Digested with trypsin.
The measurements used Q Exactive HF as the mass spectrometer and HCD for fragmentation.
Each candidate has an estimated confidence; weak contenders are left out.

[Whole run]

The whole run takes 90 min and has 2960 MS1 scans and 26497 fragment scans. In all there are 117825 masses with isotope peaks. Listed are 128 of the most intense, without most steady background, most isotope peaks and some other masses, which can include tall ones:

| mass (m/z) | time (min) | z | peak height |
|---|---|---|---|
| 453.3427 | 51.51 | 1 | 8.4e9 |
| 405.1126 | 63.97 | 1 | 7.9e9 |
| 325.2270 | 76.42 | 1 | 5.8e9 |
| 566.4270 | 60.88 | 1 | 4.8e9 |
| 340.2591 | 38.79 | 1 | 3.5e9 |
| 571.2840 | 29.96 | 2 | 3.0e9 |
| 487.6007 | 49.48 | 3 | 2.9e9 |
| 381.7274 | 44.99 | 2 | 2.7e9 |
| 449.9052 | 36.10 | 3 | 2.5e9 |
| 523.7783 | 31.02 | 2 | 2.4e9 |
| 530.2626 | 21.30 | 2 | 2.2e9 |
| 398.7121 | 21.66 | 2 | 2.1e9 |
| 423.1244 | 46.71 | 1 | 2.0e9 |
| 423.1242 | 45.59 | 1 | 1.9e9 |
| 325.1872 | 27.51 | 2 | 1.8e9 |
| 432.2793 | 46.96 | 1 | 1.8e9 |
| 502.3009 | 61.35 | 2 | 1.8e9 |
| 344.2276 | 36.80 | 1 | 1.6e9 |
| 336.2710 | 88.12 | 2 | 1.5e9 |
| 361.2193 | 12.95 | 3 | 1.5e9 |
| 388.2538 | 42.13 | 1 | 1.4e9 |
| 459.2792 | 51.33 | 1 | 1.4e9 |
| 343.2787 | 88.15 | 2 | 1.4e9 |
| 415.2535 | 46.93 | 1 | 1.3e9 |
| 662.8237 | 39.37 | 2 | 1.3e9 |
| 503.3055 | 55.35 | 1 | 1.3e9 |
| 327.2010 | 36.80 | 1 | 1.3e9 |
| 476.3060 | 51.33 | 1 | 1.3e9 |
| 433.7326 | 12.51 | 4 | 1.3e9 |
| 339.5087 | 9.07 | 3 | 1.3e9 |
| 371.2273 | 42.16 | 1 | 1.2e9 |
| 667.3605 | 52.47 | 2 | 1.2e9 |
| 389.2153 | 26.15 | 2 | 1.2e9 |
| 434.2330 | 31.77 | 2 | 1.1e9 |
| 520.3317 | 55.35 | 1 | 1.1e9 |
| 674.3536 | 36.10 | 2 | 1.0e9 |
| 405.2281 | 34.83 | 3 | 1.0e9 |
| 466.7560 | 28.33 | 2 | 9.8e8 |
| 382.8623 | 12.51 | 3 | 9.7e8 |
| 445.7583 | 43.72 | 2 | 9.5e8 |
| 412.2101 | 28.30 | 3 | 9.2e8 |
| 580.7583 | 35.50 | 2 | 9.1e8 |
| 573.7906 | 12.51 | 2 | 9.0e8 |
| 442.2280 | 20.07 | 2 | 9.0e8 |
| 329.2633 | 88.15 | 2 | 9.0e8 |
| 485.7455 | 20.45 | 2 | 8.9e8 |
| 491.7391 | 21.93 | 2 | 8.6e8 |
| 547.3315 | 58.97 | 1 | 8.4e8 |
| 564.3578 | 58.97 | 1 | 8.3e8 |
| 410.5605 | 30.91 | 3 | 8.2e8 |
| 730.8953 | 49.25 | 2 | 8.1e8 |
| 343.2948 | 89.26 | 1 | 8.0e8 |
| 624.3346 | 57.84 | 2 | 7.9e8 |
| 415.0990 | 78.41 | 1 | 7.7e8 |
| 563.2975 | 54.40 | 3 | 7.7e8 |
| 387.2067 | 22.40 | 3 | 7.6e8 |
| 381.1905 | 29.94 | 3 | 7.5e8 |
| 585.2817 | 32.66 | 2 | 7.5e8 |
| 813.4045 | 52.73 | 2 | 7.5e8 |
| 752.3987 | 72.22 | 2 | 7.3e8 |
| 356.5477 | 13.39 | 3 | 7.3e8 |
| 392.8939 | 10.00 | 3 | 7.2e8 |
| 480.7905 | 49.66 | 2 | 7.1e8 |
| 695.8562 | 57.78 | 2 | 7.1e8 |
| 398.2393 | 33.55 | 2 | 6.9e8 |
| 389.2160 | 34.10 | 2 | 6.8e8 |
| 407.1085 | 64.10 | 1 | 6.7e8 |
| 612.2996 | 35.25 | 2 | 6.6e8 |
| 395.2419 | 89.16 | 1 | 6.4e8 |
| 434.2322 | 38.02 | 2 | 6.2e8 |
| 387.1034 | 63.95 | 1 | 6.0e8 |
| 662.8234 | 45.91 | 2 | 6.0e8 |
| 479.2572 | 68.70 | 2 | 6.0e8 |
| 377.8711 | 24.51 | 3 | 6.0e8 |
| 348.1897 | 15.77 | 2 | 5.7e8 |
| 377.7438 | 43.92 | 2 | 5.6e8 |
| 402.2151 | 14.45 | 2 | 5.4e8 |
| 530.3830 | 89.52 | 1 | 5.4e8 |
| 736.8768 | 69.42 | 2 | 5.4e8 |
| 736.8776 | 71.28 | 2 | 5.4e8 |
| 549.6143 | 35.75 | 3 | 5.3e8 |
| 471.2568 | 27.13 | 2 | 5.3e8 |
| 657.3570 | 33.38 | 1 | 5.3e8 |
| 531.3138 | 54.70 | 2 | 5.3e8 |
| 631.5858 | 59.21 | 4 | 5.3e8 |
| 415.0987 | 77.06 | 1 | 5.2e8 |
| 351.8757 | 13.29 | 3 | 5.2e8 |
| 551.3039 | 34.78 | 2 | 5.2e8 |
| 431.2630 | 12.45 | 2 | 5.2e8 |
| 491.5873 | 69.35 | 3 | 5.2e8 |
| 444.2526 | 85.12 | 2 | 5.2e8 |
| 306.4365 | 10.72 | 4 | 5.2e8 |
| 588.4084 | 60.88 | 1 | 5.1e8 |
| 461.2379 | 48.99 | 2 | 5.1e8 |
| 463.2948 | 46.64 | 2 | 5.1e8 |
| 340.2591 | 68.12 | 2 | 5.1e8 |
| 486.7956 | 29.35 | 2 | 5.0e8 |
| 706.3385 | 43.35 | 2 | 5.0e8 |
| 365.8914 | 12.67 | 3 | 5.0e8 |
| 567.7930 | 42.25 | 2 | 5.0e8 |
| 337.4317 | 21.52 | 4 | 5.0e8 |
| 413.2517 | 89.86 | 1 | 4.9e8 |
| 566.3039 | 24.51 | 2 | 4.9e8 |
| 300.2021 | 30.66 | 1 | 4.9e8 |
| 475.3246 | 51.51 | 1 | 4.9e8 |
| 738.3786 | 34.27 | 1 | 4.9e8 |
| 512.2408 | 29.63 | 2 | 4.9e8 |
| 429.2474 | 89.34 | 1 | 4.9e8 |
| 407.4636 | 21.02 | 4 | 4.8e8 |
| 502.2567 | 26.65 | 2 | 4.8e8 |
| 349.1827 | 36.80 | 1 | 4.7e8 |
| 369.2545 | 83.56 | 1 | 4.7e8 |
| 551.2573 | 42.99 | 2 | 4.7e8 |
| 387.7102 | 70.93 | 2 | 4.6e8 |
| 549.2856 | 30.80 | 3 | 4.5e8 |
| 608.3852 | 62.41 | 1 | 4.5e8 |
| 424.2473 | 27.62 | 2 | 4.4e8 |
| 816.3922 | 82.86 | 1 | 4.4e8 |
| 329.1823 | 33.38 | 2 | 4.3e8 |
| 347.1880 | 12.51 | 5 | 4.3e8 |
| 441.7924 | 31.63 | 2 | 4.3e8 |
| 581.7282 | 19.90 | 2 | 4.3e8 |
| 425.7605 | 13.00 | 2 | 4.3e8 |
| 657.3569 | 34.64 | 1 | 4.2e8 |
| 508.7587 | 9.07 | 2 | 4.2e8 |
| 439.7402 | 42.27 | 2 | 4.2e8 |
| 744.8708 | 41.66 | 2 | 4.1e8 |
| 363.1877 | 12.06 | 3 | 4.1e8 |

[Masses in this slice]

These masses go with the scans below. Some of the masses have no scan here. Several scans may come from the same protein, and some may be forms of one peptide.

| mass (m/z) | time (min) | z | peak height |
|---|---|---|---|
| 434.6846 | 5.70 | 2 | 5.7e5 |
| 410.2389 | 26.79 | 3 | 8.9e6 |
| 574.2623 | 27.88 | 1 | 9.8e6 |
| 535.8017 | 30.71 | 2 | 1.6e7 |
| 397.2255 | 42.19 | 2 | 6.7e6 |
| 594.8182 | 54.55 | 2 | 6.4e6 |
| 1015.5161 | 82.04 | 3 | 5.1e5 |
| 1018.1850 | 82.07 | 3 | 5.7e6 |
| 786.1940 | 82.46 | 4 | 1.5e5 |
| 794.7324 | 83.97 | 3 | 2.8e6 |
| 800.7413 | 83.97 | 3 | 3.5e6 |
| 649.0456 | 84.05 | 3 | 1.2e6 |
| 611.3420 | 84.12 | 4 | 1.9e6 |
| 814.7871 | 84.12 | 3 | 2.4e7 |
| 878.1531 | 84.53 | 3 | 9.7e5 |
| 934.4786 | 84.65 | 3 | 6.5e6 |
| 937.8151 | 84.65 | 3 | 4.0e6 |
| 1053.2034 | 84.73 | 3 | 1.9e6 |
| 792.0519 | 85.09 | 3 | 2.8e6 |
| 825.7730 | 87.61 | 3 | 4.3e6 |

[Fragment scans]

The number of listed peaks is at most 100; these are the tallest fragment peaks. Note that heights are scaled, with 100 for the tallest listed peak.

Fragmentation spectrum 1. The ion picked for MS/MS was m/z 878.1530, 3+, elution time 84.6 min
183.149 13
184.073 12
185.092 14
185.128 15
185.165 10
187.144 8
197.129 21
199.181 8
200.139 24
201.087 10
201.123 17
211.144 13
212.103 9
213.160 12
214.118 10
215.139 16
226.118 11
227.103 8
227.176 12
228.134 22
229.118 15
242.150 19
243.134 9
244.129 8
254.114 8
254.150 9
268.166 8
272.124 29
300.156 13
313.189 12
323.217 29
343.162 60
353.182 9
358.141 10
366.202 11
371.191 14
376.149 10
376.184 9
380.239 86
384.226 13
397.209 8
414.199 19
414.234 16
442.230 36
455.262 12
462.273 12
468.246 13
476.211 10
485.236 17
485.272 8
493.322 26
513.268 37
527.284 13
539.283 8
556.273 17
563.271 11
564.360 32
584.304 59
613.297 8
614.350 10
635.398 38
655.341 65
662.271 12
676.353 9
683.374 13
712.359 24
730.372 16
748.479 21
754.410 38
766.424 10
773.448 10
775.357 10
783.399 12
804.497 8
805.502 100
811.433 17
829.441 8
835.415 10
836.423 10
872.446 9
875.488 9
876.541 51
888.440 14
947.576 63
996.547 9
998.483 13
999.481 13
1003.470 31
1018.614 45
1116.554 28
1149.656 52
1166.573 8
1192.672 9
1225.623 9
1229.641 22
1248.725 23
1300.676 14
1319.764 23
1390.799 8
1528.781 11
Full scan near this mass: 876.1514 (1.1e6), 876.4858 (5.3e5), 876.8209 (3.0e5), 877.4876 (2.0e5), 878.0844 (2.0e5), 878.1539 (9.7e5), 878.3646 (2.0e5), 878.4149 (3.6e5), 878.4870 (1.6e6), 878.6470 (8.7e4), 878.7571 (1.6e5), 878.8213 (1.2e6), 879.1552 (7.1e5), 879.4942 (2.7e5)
Peptide matches:
1) AAEAVAAAVGTGATTAAVMAAAGIAAIGPAK(+8.01)	90%
Peak assignments: 185.128 IA internal | 201.087 AE internal | 214.118 AAA internal | 226.118 GPA internal | 228.134 AVG internal | 242.150 AVA internal | 244.129 a3+ | 254.114 b3-H2O+ | 268.166 IGP internal | 272.124 b3+ | 300.156 EAV internal | 313.189 AVAA internal | 323.217 y3+ | 343.162 b4+ | 371.191 AEAV internal | 380.239 y4+ | 414.234 a5+ | 442.230 b5+ | 485.272 a6+ | 493.322 y5+ | 513.268 b6+ | 564.360 y6+ | 584.304 b7+ | 635.398 y7+ | 655.341 b8+ | 748.479 y8+ | 754.410 b9+ | 805.502 y9+ | 811.433 b10+ | 876.541 y10+ | 947.576 y11+ | 1018.614 y12+ | 1149.656 y13+ | 1248.725 y14+ | 1319.764 y15+ | 1390.799 y16+

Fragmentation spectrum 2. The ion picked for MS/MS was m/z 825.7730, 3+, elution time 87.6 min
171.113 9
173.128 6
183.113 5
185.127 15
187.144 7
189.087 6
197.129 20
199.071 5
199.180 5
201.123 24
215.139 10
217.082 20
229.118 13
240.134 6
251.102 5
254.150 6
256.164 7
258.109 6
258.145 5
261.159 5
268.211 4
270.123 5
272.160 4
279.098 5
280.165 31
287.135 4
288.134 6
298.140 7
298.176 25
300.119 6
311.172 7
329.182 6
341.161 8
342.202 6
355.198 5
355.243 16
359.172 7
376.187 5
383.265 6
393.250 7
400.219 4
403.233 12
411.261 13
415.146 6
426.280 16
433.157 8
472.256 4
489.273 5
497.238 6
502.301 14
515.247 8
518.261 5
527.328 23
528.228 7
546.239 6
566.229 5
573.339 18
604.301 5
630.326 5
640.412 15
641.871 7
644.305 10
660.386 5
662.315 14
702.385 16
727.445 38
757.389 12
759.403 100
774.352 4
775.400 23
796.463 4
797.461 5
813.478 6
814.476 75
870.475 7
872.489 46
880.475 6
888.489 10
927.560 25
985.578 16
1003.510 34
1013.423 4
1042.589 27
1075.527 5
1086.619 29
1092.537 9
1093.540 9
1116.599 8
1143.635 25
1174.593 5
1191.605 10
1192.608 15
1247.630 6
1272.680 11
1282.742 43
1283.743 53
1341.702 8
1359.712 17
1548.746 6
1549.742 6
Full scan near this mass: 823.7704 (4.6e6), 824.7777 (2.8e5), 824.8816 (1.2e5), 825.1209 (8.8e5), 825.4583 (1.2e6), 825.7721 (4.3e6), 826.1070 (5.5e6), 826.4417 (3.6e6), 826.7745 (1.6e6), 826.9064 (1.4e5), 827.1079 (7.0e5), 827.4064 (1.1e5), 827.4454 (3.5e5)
Peptide matches:
1) LGSAADFLLDISETDLSSLTASIK(+8.01)	99%
Peak assignments: 171.113 b2+ | 240.134 b3-H2O+ | 254.150 ASI-H2O internal | 258.109 AAD internal | 258.145 b3+ | 268.211 y2+ | 272.160 ASI internal | 287.135 GSAA internal | 311.172 b4-H2O+ | 329.182 b4+ | 342.202 LLD internal | 355.243 y3+ | 376.187 DFL internal | 400.219 b5+ | 426.280 y4+ | 433.157 SETD internal | 489.273 DFLL internal | 497.238 b6-H2O+ | 515.247 b6+ | 527.328 y5+ | 640.412 y6+ | 644.305 b7-H2O+ | 662.315 b7+ | 727.445 y7+ | 757.389 b8-H2O+ | 775.400 b8+ | 796.463 y8-H2O+ | 814.476 y8+ | 870.475 b9-H2O+ | 888.489 b9+ | 927.560 y9+ | 1003.510 b10+ | 1042.589 y10+ | 1116.599 b11+ | 1143.635 y11+ | 1272.680 y12+ | 1341.702 y13-H2O+ | 1359.712 y13+ | 1548.746 b15+ | 1549.742 b15+ 13C

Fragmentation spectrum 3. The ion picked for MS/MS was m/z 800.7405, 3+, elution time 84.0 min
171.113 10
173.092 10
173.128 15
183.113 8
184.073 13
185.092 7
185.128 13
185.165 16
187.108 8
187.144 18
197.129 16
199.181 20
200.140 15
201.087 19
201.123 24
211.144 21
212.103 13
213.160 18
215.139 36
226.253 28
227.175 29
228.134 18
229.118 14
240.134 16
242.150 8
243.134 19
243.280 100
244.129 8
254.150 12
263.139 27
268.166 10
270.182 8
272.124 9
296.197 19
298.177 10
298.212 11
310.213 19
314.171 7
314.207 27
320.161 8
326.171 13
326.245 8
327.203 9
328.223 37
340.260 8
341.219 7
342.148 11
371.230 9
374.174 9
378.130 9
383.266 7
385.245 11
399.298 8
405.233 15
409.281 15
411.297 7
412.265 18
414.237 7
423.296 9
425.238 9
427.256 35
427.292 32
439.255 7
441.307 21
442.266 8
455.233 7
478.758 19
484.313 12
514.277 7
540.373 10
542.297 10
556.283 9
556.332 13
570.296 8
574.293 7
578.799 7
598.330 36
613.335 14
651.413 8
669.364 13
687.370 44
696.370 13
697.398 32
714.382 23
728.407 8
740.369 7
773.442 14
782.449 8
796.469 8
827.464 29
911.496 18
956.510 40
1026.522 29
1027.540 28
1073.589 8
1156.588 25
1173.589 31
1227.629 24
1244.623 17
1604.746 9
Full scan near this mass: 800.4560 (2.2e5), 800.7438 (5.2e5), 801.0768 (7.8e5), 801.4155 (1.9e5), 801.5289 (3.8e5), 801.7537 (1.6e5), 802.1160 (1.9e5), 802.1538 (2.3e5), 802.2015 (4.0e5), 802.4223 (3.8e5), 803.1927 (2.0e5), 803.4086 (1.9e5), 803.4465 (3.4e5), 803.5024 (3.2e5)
Peptide matches:
1) R(+10.01)DFIATLEAEAFDDVVGETVGK(+8.01)	99%
Peak assignments: 254.150 a2+ | 263.139 b4-NH3++ | 272.124 AEA internal | 314.171 LEA internal | 378.130 FDD internal | 405.233 b7-H2O++ | 412.265 y4+ | 414.237 b7++ | 478.758 b8++ | 514.277 b9++ | 542.297 b4+ | 578.799 b10++ | 598.330 y6+ | 613.335 b5+ | 696.370 b6-H2O+ | 697.398 y7+ | 714.382 b6+ | 796.469 y8+ | 827.464 b7+ | 911.496 y9+ | 956.510 b8+ | 1026.522 y10+ | 1027.540 b9+ | 1156.588 b10+ | 1173.589 y11+ | 1227.629 b11+ | 1244.623 y12+ | 1604.746 b14+

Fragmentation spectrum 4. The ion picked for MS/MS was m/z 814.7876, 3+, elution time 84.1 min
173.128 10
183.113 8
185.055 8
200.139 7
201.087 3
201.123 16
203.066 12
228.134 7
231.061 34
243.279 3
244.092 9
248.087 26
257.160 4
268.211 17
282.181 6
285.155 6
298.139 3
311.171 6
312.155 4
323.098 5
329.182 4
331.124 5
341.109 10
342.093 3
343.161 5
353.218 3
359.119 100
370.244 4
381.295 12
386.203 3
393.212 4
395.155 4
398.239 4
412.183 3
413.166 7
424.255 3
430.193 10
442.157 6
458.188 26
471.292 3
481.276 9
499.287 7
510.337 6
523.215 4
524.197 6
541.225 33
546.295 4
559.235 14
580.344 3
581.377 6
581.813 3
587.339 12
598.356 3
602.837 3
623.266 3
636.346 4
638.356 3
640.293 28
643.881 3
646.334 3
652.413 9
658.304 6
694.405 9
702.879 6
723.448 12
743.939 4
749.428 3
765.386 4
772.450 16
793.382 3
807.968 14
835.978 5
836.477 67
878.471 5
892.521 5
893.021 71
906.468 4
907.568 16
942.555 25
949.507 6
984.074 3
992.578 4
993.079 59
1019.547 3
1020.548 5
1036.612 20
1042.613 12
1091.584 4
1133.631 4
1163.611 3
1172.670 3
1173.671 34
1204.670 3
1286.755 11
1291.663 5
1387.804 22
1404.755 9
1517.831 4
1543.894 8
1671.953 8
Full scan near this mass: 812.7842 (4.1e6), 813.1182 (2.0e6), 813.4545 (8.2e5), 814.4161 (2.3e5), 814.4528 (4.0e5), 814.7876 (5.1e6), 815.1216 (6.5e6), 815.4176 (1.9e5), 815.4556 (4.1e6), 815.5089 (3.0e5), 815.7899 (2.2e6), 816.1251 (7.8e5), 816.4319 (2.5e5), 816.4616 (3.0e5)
Peptide matches:
1) DDQVTVIGAGVTLHEALAAAELLK(+8.01)	90%
Peak assignments: 173.128 VT-CO internal | 183.113 VT-H2O internal | 200.139 QV-CO internal | 201.087 EA internal | 201.123 VT internal | 203.066 a2+ | 228.134 QV internal | 231.061 b2+ | 244.092 DQ internal | 268.211 y2+ | 285.155 GAGV internal | 311.171 QVT-H2O internal | 329.182 QVT internal | 331.124 a3+ | 341.109 b3-H2O+ | 342.093 b3-NH3+ | 343.161 DQV internal | 353.218 y7-H2O++ | 359.119 b3+ | 381.295 y3+ | 430.193 a4+ | 458.188 b4+ | 510.337 y4+ | 541.225 b5-H2O+ | 559.235 b5+ | 581.377 y5+ | 587.339 y11++ | 640.293 b6-H2O+ | 643.881 y12++ | 652.413 y6+ | 658.304 b6+ | 694.405 y13++ | 723.448 y7+ | 743.939 y14++ | 772.450 y15++ | 807.968 y16++ | 836.477 y17++ | 893.021 y18++ | 907.568 y9+ | 942.555 y19++ | 984.074 y20-H2O++ | 993.079 y20++ | 1036.612 y10+ | 1042.613 y21++ | 1173.671 y11+ | 1286.755 y12+ | 1387.804 y13+ | 1543.894 y15+ | 1671.953 y17+

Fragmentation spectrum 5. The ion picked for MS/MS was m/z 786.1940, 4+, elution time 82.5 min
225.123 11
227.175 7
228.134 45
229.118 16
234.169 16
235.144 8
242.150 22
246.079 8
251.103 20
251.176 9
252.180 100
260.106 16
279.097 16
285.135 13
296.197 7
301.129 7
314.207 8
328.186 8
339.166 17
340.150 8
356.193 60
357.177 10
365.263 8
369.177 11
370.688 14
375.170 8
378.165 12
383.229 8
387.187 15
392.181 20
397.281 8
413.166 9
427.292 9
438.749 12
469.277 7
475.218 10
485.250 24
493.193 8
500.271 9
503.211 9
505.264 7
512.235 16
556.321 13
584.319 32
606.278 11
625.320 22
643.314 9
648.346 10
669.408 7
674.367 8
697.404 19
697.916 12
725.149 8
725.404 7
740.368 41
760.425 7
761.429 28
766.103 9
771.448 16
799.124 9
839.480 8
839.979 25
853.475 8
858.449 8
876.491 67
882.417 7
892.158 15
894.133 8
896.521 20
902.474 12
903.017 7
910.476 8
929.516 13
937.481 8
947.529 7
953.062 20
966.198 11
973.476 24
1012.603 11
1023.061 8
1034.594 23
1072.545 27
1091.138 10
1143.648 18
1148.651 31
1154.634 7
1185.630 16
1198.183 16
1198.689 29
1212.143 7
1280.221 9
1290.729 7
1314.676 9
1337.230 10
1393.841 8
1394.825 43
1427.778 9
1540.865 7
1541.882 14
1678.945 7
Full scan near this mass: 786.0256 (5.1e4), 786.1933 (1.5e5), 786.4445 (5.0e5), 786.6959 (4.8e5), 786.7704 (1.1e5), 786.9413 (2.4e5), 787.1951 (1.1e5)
Peptide matches:
1) NLQLDYVDLYLIHFPVSVK(+8.01)PGEEVIPK(+8.01)	90%
Peak assignments: 227.175 LI internal | 228.134 b2+ | 229.118 LD internal | 234.169 y2-H2O+ | 242.150 LQ internal | 251.103 DY-CO internal | 252.180 y2+ | 279.097 DY internal | 285.135 HF internal | 328.186 VDL internal | 339.166 b3-NH3+ | 356.193 b3+ | 357.177 QLD internal | 365.263 y3+ | 378.165 DYV internal | 383.229 PVSV internal | 392.181 LDY internal | 413.166 PGEE internal | 438.749 y8++ | 469.277 b4+ | 493.193 DYVD internal | 505.264 DLYL internal | 512.235 PGEEV internal | 625.320 PGEEVI internal | 697.916 y13++ | 761.429 y7-H2O+ | 766.103 y20+++ | 771.448 y14++ | 799.124 y21+++ | 839.979 y15++ | 853.475 y22+++ | 876.491 y8+ | 896.521 y16++ | 929.516 y24+++ | 953.062 y17++ | 1012.603 y9+ | 1034.594 y18++ | 1091.138 y19++ | 1148.651 y20++ | 1198.183 y21++ | 1198.689 y21++ 13C | 1337.230 y23++ | 1394.825 y13+ | 1541.882 y14+ | 1678.945 y15+

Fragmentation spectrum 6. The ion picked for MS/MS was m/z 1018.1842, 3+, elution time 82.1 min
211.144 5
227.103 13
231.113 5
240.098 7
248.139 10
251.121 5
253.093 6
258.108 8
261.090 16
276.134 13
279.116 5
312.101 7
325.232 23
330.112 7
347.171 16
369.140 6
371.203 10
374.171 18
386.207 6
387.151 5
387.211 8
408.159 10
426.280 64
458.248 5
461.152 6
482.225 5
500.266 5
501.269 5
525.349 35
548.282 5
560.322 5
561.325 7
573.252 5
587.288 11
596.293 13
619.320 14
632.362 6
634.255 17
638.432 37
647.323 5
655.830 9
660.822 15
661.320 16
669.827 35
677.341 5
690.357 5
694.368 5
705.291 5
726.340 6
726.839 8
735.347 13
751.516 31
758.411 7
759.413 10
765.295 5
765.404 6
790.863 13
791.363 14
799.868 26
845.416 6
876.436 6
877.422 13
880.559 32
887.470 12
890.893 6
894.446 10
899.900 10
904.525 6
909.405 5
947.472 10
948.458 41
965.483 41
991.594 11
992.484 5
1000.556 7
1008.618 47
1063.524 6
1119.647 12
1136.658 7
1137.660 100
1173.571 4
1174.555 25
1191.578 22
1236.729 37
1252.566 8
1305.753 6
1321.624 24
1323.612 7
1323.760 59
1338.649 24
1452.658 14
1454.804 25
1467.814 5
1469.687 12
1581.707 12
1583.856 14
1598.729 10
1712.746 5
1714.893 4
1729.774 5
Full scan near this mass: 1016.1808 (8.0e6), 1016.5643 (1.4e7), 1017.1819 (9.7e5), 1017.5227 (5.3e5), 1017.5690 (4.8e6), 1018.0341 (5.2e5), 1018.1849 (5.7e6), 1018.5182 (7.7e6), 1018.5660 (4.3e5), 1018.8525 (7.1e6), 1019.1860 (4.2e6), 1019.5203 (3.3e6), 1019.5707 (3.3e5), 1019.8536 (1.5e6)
Peptide matches:
1) QFAPIHAEAPEFMEMSVEQEILVTGIK(+8.01)	99%
Peak assignments: 211.144 PI internal | 227.103 PE internal | 240.098 EQ-H2O internal | 248.139 a2+ | 251.121 FM-CO internal | 258.108 EQ internal | 261.090 ME internal | 276.134 b2+ | 279.116 FM internal | 325.232 y3+ | 347.171 b3+ | 369.140 EQE-H2O internal | 374.171 PEF internal | 387.151 EQE internal | 408.159 EFM internal | 426.280 y4+ | 525.349 y5+ | 548.282 PIHAE internal | 587.288 b11-H2O++ | 596.293 b11++ | 619.320 PIHAEA internal | 634.255 PEFME internal | 638.432 y6+ | 660.822 b12-H2O++ | 661.320 b12-NH3++ | 669.827 b12++ | 677.341 b6-NH3+ | 694.368 b6+ | 726.340 b13-H2O++ | 726.839 b13-NH3++ | 735.347 b13++ | 751.516 y7+ | 765.295 PEFMEM internal | 765.404 b7+ | 790.863 b14-H2O++ | 791.363 b14-H2O++ 13C | 799.868 b14++ | 876.436 b8-H2O+ | 877.422 b8-NH3+ | 880.559 y8+ | 894.446 b8+ | 899.900 b16-H2O++ | 947.472 b9-H2O+ | 948.458 b9-NH3+ | 965.483 b9+ | 991.594 y9-NH3+ | 1008.618 y9+ | 1119.647 y10-H2O+ | 1137.660 y10+ | 1173.571 b11-H2O+ | 1174.555 b11-NH3+ | 1191.578 b11+ | 1236.729 y11+ | 1305.753 y12-H2O+ | 1321.624 b12-NH3+ | 1323.760 y12+ | 1338.649 b12+ | 1452.658 b13-NH3+ | 1454.804 y13+ | 1469.687 b13+ | 1581.707 b14-NH3+ | 1583.856 y14+ | 1598.729 b14+ | 1712.746 b15-NH3+ | 1714.893 y15+ | 1729.774 b15+

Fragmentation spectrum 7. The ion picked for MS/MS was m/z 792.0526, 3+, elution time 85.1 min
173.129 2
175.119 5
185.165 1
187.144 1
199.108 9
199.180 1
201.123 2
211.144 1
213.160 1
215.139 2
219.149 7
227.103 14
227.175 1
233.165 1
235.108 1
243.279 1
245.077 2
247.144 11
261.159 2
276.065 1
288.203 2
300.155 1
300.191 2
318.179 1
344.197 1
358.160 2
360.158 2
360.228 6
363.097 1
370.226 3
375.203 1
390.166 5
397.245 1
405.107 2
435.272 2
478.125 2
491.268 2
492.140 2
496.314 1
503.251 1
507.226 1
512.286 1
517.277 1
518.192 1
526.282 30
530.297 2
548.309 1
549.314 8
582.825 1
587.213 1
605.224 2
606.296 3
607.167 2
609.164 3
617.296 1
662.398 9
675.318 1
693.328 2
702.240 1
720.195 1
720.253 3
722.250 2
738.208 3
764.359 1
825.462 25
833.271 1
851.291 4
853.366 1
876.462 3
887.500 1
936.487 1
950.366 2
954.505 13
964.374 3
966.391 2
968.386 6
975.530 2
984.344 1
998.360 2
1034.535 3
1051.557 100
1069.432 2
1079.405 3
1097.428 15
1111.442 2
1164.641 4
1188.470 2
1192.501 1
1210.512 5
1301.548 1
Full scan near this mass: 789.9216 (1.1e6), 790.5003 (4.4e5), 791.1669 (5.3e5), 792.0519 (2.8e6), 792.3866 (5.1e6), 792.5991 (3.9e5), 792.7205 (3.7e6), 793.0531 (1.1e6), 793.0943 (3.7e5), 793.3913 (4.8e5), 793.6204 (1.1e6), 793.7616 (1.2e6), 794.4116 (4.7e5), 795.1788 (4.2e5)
Peptide matches:
1) VFIM(+15.99)DNCEELIPEYLNFIR	99%
Peak assignments: 175.119 y1+ | 199.108 PE-CO internal | 199.180 LI-CO internal | 211.144 IP internal | 219.149 a2+ | 227.103 PE internal | 227.175 LI internal | 233.165 FI-CO internal | 247.144 b2+ | 261.159 FI internal | 288.203 y2+ | 360.228 b3+ | 375.203 LNF internal | 390.166 PEY internal | 435.272 y3+ | 503.251 IPEY internal | 517.277 y8-H2O++ | 526.282 y8++ | 549.314 y4+ | 582.825 y9++ | 617.296 PEYLN internal | 662.398 y5+ | 764.359 PEYLNF internal | 825.462 y6+ | 936.487 y7-H2O+ | 950.366 b8-H2O+ | 954.505 y7+ | 968.386 b8+ | 1034.535 y8-NH3+ | 1051.557 y8+ | 1069.432 a9+ | 1097.428 b9+ | 1164.641 y9+ | 1192.501 b10-H2O+ | 1210.512 b10+

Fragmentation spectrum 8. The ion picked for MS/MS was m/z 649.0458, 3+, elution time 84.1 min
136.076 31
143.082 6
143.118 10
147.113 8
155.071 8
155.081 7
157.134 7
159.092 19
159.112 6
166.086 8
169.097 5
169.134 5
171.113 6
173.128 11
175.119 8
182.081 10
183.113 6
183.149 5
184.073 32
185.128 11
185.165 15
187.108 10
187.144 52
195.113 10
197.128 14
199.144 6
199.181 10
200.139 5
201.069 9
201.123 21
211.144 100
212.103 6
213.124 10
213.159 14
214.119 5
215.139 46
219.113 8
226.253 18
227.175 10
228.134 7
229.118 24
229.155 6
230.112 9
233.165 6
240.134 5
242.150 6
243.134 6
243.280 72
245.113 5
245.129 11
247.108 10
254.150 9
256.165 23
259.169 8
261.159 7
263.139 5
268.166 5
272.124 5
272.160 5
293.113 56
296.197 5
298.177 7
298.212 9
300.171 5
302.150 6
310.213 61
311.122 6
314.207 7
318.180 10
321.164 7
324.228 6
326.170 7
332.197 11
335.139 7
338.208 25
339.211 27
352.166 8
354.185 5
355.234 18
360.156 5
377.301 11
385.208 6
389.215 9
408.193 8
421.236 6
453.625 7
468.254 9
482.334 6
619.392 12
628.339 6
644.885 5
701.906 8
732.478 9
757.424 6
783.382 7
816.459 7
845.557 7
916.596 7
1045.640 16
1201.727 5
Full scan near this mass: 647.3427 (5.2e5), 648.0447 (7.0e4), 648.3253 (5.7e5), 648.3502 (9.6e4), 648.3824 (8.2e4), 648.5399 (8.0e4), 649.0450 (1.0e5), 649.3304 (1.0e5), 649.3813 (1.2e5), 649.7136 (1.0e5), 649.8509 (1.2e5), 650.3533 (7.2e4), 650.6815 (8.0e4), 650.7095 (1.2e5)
Peptide matches:
1) TLVTQNSGVEALIHAILR(+10.01)	90%
Peak assignments: 185.128 y1+ | 187.144 a2+ | 197.128 b2-H2O+ | 215.139 b2+ | 296.197 b3-H2O+ | 298.212 y2+ | 314.207 b3+ | 482.334 y4+ | 619.392 y5+ | 644.885 y12++ | 701.906 y13++ | 732.478 y6+ | 757.424 y14-NH3++ | 816.459 y15++ | 845.557 y7+ | 916.596 y8+ | 1045.640 y9+ | 1201.727 y11+

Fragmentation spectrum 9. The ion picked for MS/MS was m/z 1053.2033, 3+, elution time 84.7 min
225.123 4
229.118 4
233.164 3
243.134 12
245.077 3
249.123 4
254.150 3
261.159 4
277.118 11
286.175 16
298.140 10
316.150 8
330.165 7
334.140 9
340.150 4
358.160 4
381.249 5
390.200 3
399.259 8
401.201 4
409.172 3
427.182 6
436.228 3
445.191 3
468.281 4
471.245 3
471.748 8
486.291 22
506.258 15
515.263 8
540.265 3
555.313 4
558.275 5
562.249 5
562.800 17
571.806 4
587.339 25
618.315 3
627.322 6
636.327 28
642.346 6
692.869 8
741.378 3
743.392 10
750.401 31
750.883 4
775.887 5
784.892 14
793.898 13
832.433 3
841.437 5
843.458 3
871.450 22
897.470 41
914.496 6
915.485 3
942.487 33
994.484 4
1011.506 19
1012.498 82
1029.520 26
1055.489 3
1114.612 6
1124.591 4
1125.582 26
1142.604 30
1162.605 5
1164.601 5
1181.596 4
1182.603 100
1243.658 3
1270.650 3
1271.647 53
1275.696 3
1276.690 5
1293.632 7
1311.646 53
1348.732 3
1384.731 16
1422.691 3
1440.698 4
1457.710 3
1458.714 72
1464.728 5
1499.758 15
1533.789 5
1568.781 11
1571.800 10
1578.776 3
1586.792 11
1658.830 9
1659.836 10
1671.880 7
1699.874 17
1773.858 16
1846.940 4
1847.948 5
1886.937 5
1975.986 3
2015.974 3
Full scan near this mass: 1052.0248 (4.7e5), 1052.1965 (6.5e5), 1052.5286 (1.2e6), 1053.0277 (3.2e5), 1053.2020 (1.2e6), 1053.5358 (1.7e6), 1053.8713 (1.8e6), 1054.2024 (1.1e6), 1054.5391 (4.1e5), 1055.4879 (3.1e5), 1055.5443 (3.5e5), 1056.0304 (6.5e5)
Peptide matches:
1) R(+10.01)TLSSSTQASLEIDSLFEGIDFYTSITR(+10.01)	99%
Peak assignments: 225.123 LE-H2O internal | 229.118 ID internal | 233.164 LF-CO internal | 243.134 LE internal | 249.123 FE-CO internal | 261.159 LF internal | 277.118 FE internal | 286.175 y2+ | 298.140 IDS-H2O internal | 316.150 IDS internal | 330.165 SLE internal | 334.140 FEG internal | 340.150 EID-H2O internal | 358.160 EID internal | 381.249 b3+ | 390.200 LFE internal | 399.259 y3+ | 401.201 ASLE internal | 436.228 b8++ | 445.191 EIDS internal | 468.281 b4+ | 471.245 LEID internal | 471.748 b9++ | 486.291 y4+ | 506.258 b10-H2O++ | 515.263 b10++ | 555.313 b5+ | 562.800 b11-H2O++ | 571.806 b11++ | 587.339 y5+ | 627.322 b12-H2O++ | 636.327 b12++ | 642.346 b6+ | 692.869 b13++ | 741.378 b14-H2O++ | 743.392 b7+ | 750.401 y6+ | 784.892 b15-H2O++ | 793.898 b15++ | 841.437 b16-H2O++ | 843.458 a8+ | 871.450 b8+ | 897.470 y7+ | 914.496 a9+ | 942.487 b9+ | 994.484 y8-H2O+ | 1011.506 b10-H2O+ | 1012.498 y8+ | 1029.520 b10+ | 1114.612 a11+ | 1124.591 b11-H2O+ | 1125.582 y9+ | 1142.604 b11+ | 1164.601 y10-H2O+ | 1182.603 y10+ | 1243.658 a12+ | 1271.647 b12+ | 1293.632 y11-H2O+ | 1311.646 y11+ | 1384.731 b13+ | 1440.698 y12-H2O+ | 1458.714 y12+ | 1499.758 b14+ | 1568.781 b15-H2O+ | 1571.800 y13+ | 1586.792 b15+ | 1658.830 y14+ | 1659.836 y14+ 13C | 1671.880 a16+ | 1699.874 b16+ | 1773.858 y15+ | 1846.940 b17+ | 1847.948 b17+ 13C | 1886.937 y16+ | 1975.986 b18+ | 2015.974 y17+

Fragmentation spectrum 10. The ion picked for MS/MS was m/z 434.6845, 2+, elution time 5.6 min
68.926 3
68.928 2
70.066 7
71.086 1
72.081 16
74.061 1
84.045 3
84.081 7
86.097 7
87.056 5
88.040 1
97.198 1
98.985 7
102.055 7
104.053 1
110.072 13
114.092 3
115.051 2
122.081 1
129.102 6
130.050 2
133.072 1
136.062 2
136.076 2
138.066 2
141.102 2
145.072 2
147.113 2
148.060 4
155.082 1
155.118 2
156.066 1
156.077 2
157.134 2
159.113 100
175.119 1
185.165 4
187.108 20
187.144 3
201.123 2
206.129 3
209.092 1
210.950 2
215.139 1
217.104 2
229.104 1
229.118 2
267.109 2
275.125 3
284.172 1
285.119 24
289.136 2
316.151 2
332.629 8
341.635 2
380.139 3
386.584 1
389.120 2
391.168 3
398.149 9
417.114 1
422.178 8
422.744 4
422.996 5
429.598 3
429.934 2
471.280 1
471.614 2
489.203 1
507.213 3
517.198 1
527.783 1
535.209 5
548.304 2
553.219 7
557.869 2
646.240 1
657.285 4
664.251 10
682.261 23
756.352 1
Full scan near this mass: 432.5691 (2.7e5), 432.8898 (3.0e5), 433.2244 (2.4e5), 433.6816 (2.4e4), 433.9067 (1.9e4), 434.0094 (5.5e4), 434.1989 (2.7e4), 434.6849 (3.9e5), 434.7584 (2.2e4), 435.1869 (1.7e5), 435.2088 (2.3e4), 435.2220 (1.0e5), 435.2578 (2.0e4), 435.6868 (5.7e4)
Peptide matches:
1) SVEMHHE	99%
From: Elongation factor 1-alpha (eef-1A.1, P53013)
Peak assignments: 72.081 imm(V) | 84.045 imm(E-H2O) | 102.055 imm(E) | 104.053 imm(M) | 110.072 imm(H) | 130.050 y1-H2O+ | 148.060 y1+ | 159.113 a2+ | 187.108 b2+ | 201.123 VE-CO internal | 229.118 VE internal | 267.109 y2-H2O+ | 275.125 HH internal | 285.119 y2+ | 316.151 b3+ | 332.629 y5-H2O++ | 341.635 y5++ | 380.139 EMH-H2O internal | 391.168 y6++ | 398.149 EMH internal | 422.178 y3+ | 535.209 y4-H2O+ | 553.219 y4+ | 664.251 y5-H2O+ | 682.261 y5+

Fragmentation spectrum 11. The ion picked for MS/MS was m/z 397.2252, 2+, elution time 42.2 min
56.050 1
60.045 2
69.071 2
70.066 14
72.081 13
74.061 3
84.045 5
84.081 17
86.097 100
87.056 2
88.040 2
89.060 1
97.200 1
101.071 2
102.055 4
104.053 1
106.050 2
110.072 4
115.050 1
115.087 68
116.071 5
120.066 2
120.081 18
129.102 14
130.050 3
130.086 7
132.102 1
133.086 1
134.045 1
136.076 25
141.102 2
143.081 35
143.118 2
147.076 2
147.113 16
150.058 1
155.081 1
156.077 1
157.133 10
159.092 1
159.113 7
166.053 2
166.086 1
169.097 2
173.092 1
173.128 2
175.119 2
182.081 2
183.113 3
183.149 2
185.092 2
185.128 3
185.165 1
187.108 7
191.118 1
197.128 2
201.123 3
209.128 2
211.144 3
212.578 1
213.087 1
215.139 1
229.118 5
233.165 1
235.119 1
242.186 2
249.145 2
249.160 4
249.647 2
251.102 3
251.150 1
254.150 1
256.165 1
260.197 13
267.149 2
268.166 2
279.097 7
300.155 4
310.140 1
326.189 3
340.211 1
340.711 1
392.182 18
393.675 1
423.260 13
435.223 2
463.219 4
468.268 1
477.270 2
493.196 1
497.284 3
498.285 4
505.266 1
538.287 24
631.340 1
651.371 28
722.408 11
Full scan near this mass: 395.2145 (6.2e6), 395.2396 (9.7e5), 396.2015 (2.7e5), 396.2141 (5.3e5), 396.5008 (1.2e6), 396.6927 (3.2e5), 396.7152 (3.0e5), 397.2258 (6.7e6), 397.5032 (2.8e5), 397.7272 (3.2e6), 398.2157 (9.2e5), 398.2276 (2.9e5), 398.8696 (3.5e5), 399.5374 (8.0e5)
Peptide matches:
1) AAIDYIK	99%
Peak assignments: 84.081 imm(K-NH3) | 86.097 imm(L/I) | 88.040 imm(D) | 115.087 a2+ | 129.102 y1-H2O+ | 130.086 y1-NH3+ | 136.076 imm(Y) | 143.081 b2+ | 147.113 y1+ | 157.133 AI-CO internal | 185.128 AI internal | 201.123 ID-CO internal | 229.118 ID internal | 242.186 y2-H2O+ | 251.102 DY-CO internal | 256.165 b3+ | 260.197 y2+ | 279.097 DY internal | 300.155 AID internal | 326.189 y5++ | 392.182 IDY internal | 423.260 y3+ | 463.219 AIDY internal | 505.266 IDYI internal | 538.287 y4+ | 651.371 y5+ | 722.408 y6+

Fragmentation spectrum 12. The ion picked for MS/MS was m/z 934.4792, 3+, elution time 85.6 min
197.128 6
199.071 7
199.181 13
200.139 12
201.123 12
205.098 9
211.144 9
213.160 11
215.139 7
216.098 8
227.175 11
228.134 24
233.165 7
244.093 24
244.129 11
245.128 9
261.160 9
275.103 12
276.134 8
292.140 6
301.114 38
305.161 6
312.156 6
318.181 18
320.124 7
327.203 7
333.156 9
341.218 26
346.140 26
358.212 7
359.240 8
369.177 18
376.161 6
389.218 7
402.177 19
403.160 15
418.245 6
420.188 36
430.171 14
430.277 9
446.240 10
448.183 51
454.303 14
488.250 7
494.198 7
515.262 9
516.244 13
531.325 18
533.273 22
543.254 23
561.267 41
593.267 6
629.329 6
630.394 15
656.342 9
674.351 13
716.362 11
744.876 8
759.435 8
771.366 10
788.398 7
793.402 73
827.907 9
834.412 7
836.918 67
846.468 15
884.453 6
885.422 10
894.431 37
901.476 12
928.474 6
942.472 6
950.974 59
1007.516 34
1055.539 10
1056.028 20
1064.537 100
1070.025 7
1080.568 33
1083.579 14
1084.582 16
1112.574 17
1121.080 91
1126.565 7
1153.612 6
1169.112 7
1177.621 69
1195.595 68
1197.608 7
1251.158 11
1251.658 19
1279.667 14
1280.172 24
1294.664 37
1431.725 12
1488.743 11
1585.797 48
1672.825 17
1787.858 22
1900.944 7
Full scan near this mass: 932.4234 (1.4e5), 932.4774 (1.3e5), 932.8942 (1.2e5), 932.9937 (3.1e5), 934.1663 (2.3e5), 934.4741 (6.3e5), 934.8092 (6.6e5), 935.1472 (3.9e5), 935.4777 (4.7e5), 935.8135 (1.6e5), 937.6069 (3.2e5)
Peptide matches:
1) DGAGFLINLIDSPGHVDFSSEVTAALR	99%
Peak assignments: 199.181 LI-CO internal | 200.139 IN-CO internal | 201.123 VT internal | 205.098 GF internal | 216.098 a3+ | 227.175 LI internal | 228.134 IN internal | 233.165 FL-CO internal | 244.093 b3+ | 244.129 TAA internal | 261.160 FL internal | 276.134 AGF internal | 292.140 PGH internal | 301.114 b4+ | 318.181 GFL internal | 333.156 GAGF internal | 341.218 LIN internal | 359.240 y3+ | 389.218 AGFL internal | 420.188 a5+ | 430.171 b5-H2O+ | 430.277 y4+ | 448.183 b5+ | 454.303 LINL internal | 531.325 y5+ | 533.273 a6+ | 543.254 b6-H2O+ | 561.267 b6+ | 630.394 y6+ | 656.342 b7-H2O+ | 674.351 b7+ | 716.362 y13++ | 744.876 y14++ | 759.435 y7+ | 771.366 b8-NH3+ | 788.398 b8+ | 793.402 y15++ | 827.907 y16-H2O++ | 836.918 y16++ | 846.468 y8+ | 884.453 b9-NH3+ | 885.422 y17-H2O++ | 894.431 y17++ | 901.476 b9+ | 928.474 prec-H2O+++ | 950.974 y18++ | 1007.516 y19++ | 1055.539 y20-H2O++ | 1056.028 y20-NH3++ | 1064.537 y20++ | 1080.568 y10+ | 1121.080 y21++ | 1169.112 y22-NH3++ | 1177.621 y22++ | 1195.595 y11+ | 1251.158 y23++ | 1251.658 y23++ 13C | 1279.667 y24++ | 1280.172 y24++ 13C | 1294.664 y12+ | 1431.725 y13+ | 1488.743 y14+ | 1585.797 y15+ | 1672.825 y16+ | 1787.858 y17+ | 1900.944 y18+

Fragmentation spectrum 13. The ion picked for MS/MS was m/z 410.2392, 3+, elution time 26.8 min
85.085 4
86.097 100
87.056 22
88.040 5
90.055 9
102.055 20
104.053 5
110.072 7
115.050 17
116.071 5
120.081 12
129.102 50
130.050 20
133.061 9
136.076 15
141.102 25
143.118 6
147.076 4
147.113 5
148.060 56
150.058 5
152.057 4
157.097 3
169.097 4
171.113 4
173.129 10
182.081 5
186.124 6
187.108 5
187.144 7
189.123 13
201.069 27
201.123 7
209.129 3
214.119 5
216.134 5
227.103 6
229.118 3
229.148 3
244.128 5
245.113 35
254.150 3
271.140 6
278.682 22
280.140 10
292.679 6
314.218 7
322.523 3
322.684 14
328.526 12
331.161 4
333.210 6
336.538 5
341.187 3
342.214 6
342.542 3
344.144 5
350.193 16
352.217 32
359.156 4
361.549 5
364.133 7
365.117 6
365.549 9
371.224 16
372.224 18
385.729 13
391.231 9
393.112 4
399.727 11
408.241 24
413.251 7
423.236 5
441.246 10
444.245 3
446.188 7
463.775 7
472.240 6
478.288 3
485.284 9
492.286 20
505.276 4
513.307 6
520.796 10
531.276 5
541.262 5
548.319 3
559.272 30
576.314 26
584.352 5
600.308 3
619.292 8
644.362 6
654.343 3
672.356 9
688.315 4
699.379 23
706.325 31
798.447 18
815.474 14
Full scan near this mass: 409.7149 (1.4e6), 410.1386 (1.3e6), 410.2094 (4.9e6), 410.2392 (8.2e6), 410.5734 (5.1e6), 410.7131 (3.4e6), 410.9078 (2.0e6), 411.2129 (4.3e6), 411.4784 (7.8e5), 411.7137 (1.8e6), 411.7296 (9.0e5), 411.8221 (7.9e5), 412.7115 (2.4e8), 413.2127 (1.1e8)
Peptide matches: none found

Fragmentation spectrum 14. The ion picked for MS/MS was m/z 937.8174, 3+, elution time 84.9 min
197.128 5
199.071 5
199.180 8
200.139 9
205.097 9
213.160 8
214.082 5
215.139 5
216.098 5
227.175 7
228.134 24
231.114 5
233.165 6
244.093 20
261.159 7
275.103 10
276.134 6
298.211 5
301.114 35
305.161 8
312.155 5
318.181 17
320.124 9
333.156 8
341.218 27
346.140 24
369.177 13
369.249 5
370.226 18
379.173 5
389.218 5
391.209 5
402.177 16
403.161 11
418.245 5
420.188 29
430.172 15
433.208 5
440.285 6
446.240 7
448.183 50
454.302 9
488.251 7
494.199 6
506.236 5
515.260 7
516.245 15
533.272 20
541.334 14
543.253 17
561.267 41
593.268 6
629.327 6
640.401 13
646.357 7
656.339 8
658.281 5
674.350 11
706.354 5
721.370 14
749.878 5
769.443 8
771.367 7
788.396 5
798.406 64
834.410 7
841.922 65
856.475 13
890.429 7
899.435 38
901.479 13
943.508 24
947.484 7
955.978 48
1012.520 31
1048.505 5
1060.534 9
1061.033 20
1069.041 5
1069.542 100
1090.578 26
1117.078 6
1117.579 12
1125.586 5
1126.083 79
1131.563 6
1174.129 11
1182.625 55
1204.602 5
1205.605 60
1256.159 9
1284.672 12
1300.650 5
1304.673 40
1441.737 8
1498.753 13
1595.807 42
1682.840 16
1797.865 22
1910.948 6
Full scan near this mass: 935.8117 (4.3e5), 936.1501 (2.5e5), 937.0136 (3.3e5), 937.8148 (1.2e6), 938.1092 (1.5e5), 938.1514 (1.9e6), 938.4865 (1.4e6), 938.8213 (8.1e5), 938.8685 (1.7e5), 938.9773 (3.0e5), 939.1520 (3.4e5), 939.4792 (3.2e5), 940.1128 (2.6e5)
Relative to scan 12, this peptide measures about 10.01 Da heavier. Shared peaks include scan 12's b3+, b4+, b5+, b6+, b7+, b8+ and b9+. Shifted by that mass: that scan's y3+ to 369.249, y4+ to 440.285, y5+ to 541.334, y6+ to 640.401, y7+ to 769.443.
Peptide matches:
1) DGAGFLINLIDSPGHVDFSSEVTAALR(+10.01)	90%
Peak assignments: 199.180 LI-CO internal | 200.139 IN-CO internal | 205.097 GF internal | 216.098 a3+ | 227.175 LI internal | 228.134 IN internal | 233.165 FL-CO internal | 244.093 b3+ | 261.159 FL internal | 276.134 AGF internal | 298.211 y2+ | 301.114 b4+ | 318.181 GFL internal | 333.156 GAGF internal | 341.218 LIN internal | 369.249 y3+ | 379.173 SPGH internal | 389.218 AGFL internal | 391.209 PGHV internal | 420.188 a5+ | 430.172 b5-H2O+ | 440.285 y4+ | 448.183 b5+ | 454.302 LINL internal | 506.236 PGHVD internal | 533.272 a6+ | 541.334 y5+ | 543.253 b6-H2O+ | 561.267 b6+ | 640.401 y6+ | 646.357 a7+ | 656.339 b7-H2O+ | 674.350 b7+ | 721.370 y13++ | 749.878 y14++ | 769.443 y7+ | 771.367 b8-NH3+ | 788.396 b8+ | 798.406 y15++ | 841.922 y16++ | 856.475 y8+ | 890.429 y17-H2O++ | 899.435 y17++ | 901.479 b9+ | 943.508 y9+ | 955.978 y18++ | 1012.520 y19++ | 1060.534 y20-H2O++ | 1061.033 y20-NH3++ | 1069.542 y20++ | 1090.578 y10+ | 1117.078 y21-H2O++ | 1117.579 y21-NH3++ | 1126.083 y21++ | 1182.625 y22++ | 1205.605 y11+ | 1256.159 y23++ | 1284.672 y24++ | 1304.673 y12+ | 1441.737 y13+ | 1498.753 y14+ | 1595.807 y15+ | 1682.840 y16+ | 1797.865 y17+ | 1910.948 y18+

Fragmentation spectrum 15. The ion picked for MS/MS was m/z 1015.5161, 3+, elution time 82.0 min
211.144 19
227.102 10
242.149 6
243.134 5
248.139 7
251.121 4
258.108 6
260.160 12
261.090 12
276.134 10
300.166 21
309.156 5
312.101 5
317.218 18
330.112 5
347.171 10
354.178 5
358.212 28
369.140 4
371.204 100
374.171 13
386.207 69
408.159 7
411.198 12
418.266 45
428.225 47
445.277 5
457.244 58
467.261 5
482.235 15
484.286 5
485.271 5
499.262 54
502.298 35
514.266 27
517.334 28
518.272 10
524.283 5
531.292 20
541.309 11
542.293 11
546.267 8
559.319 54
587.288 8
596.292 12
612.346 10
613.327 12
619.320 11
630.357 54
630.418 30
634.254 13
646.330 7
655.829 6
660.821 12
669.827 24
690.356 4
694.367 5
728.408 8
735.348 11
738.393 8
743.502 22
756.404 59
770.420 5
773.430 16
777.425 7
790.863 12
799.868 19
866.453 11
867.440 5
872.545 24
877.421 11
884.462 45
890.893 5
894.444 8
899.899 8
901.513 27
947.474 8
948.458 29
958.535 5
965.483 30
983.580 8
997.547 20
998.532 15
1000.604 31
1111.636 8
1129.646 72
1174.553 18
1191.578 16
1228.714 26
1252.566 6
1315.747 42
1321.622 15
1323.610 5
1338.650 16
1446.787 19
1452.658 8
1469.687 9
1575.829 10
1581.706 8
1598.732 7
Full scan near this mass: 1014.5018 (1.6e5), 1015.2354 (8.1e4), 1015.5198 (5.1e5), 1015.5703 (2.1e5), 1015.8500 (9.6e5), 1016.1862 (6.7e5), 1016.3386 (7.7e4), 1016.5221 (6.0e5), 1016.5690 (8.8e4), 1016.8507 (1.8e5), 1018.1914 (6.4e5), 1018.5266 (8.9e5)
Compared with scan 6, the neutral mass is about 8.00 Da lighter. Recurring here: that scan's b11+, b11++, b12+, b12++, b13+, b13++, b14+ and b14++. Moved by the same mass: that scan's y4+ to 418.266, y5+ to 517.334, y6+ to 630.418, y7+ to 743.502, y8+ to 872.545.
Peptide matches:
1) QFAPIHAEAPEFMEMSVEQEILVTGIK	90%
Peak assignments: 248.139 a2+ | 276.134 b2+ | 317.218 y3+ | 347.171 b3+ | 374.171 PEF internal | 408.159 EFM internal | 418.266 y4+ | 517.334 y5+ | 587.288 b11-H2O++ | 596.292 b11++ | 619.320 PIHAEA internal | 630.418 y6+ | 634.254 PEFME internal | 660.821 b12-H2O++ | 669.827 b12++ | 694.367 b6+ | 735.348 b13++ | 743.502 y7+ | 790.863 b14-H2O++ | 799.868 b14++ | 866.453 a8+ | 872.545 y8+ | 877.421 b8-NH3+ | 894.444 b8+ | 899.899 b16-H2O++ | 947.474 b9-H2O+ | 948.458 b9-NH3+ | 965.483 b9+ | 983.580 y9-NH3+ | 1000.604 y9+ | 1111.636 y10-H2O+ | 1129.646 y10+ | 1174.553 b11-NH3+ | 1191.578 b11+ | 1228.714 y11+ | 1315.747 y12+ | 1321.622 b12-NH3+ | 1338.650 b12+ | 1446.787 y13+ | 1452.658 b13-NH3+ | 1469.687 b13+ | 1575.829 y14+ | 1581.706 b14-NH3+ | 1598.732 b14+

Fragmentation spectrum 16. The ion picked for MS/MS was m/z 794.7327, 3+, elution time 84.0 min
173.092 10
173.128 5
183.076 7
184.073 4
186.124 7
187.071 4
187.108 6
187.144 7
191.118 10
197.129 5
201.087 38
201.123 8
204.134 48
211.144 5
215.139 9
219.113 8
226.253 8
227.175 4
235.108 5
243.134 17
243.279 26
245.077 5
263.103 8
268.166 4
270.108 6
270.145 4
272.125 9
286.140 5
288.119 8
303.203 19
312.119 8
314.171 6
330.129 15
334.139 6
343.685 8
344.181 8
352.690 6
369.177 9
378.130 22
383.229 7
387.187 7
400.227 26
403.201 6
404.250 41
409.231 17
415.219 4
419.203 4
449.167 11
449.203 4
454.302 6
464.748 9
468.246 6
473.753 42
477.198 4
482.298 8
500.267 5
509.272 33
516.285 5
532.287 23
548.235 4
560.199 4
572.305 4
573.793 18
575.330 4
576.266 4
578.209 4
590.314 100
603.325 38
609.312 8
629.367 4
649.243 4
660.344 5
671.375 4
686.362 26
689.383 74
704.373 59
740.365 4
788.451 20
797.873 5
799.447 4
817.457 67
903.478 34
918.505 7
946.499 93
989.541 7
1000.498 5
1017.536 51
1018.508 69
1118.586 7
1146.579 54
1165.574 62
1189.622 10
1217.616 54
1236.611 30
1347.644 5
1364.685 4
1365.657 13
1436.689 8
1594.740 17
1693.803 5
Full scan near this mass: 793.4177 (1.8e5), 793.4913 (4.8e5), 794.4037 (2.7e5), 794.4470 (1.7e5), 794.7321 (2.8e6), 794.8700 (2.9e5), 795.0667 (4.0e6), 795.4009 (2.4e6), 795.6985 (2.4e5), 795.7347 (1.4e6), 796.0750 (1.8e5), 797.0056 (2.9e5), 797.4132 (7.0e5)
Peptide matches:
1) RDFIATLEAEAFDDVVGETVGK	99%
Peak assignments: 173.092 AT internal | 173.128 TV-CO internal | 183.076 EA-H2O internal | 186.124 y2-H2O+ | 187.071 GE internal | 187.108 y2-NH3+ | 187.144 TL-CO internal | 191.118 AF-CO internal | 197.129 TL-H2O internal | 201.087 EA internal | 201.123 TV internal | 204.134 y2+ | 215.139 TL internal | 219.113 AF internal | 235.108 DF-CO internal | 243.134 LE internal | 263.103 DF internal | 270.108 GET-H2O internal | 272.125 AEA internal | 286.140 VGE internal | 288.119 GET internal | 303.203 y3+ | 312.119 EAE-H2O internal | 314.171 LEA internal | 330.129 EAE internal | 334.139 AFD internal | 343.685 b6-H2O++ | 344.181 TLE internal | 352.690 b6++ | 378.130 FDD internal | 387.187 VGET internal | 400.227 b7-H2O++ | 404.250 y4+ | 409.231 b7++ | 415.219 ATLE internal | 419.203 b3+ | 449.167 AFDD internal | 464.748 b8-H2O++ | 473.753 b8++ | 477.198 FDDV internal | 500.267 b9-H2O++ | 509.272 b9++ | 532.287 b4+ | 572.305 y6-H2O+ | 573.793 b10++ | 575.330 a5+ | 590.314 y6+ | 603.325 b5+ | 609.312 b11++ | 671.375 y7-H2O+ | 686.362 b6-H2O+ | 689.383 y7+ | 704.373 b6+ | 740.365 b13++ | 788.451 y8+ | 797.873 b14++ | 799.447 b7-H2O+ | 817.457 b7+ | 903.478 y9+ | 918.505 a8+ | 946.499 b8+ | 989.541 a9+ | 1017.536 b9+ | 1018.508 y10+ | 1118.586 a10+ | 1146.579 b10+ | 1165.574 y11+ | 1189.622 a11+ | 1217.616 b11+ | 1236.611 y12+ | 1364.685 b12+ | 1365.657 y13+ | 1436.689 y14+ | 1594.740 b14+ | 1693.803 b15+

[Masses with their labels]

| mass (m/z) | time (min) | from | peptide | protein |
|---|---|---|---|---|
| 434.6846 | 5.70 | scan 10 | SVEMHHE | eef-1A.1 |
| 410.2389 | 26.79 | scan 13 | unlabelled | - |
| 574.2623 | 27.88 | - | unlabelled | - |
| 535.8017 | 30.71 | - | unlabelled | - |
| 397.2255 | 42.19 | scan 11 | AAIDYIK | - |
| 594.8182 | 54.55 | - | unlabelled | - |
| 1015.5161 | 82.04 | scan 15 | QFAPIHAEAPEFMEMSVEQEILVTGIK | - |
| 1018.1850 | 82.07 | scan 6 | QFAPIHAEAPEFMEMSVEQEILVTGIK(+8.01) | - |
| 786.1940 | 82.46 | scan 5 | NLQLDYVDLYLIHFPVSVK(+8.01)PGEEVIPK(+8.01) | - |
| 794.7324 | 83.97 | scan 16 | RDFIATLEAEAFDDVVGETVGK | - |
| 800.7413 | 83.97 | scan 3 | R(+10.01)DFIATLEAEAFDDVVGETVGK(+8.01) | - |
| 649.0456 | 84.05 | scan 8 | TLVTQNSGVEALIHAILR(+10.01) | - |
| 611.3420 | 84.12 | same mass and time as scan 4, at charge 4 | DDQVTVIGAGVTLHEALAAAELLK(+8.01) | - |
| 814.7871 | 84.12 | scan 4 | DDQVTVIGAGVTLHEALAAAELLK(+8.01) | - |
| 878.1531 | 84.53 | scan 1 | AAEAVAAAVGTGATTAAVMAAAGIAAIGPAK(+8.01) | - |
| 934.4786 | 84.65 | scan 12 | DGAGFLINLIDSPGHVDFSSEVTAALR | - |
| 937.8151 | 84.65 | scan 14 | DGAGFLINLIDSPGHVDFSSEVTAALR(+10.01) | - |
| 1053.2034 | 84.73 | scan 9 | R(+10.01)TLSSSTQASLEIDSLFEGIDFYTSITR(+10.01) | - |
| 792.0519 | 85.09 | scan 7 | VFIM(+15.99)DNCEELIPEYLNFIR | - |
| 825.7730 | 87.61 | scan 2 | LGSAADFLLDISETDLSSLTASIK(+8.01) | - |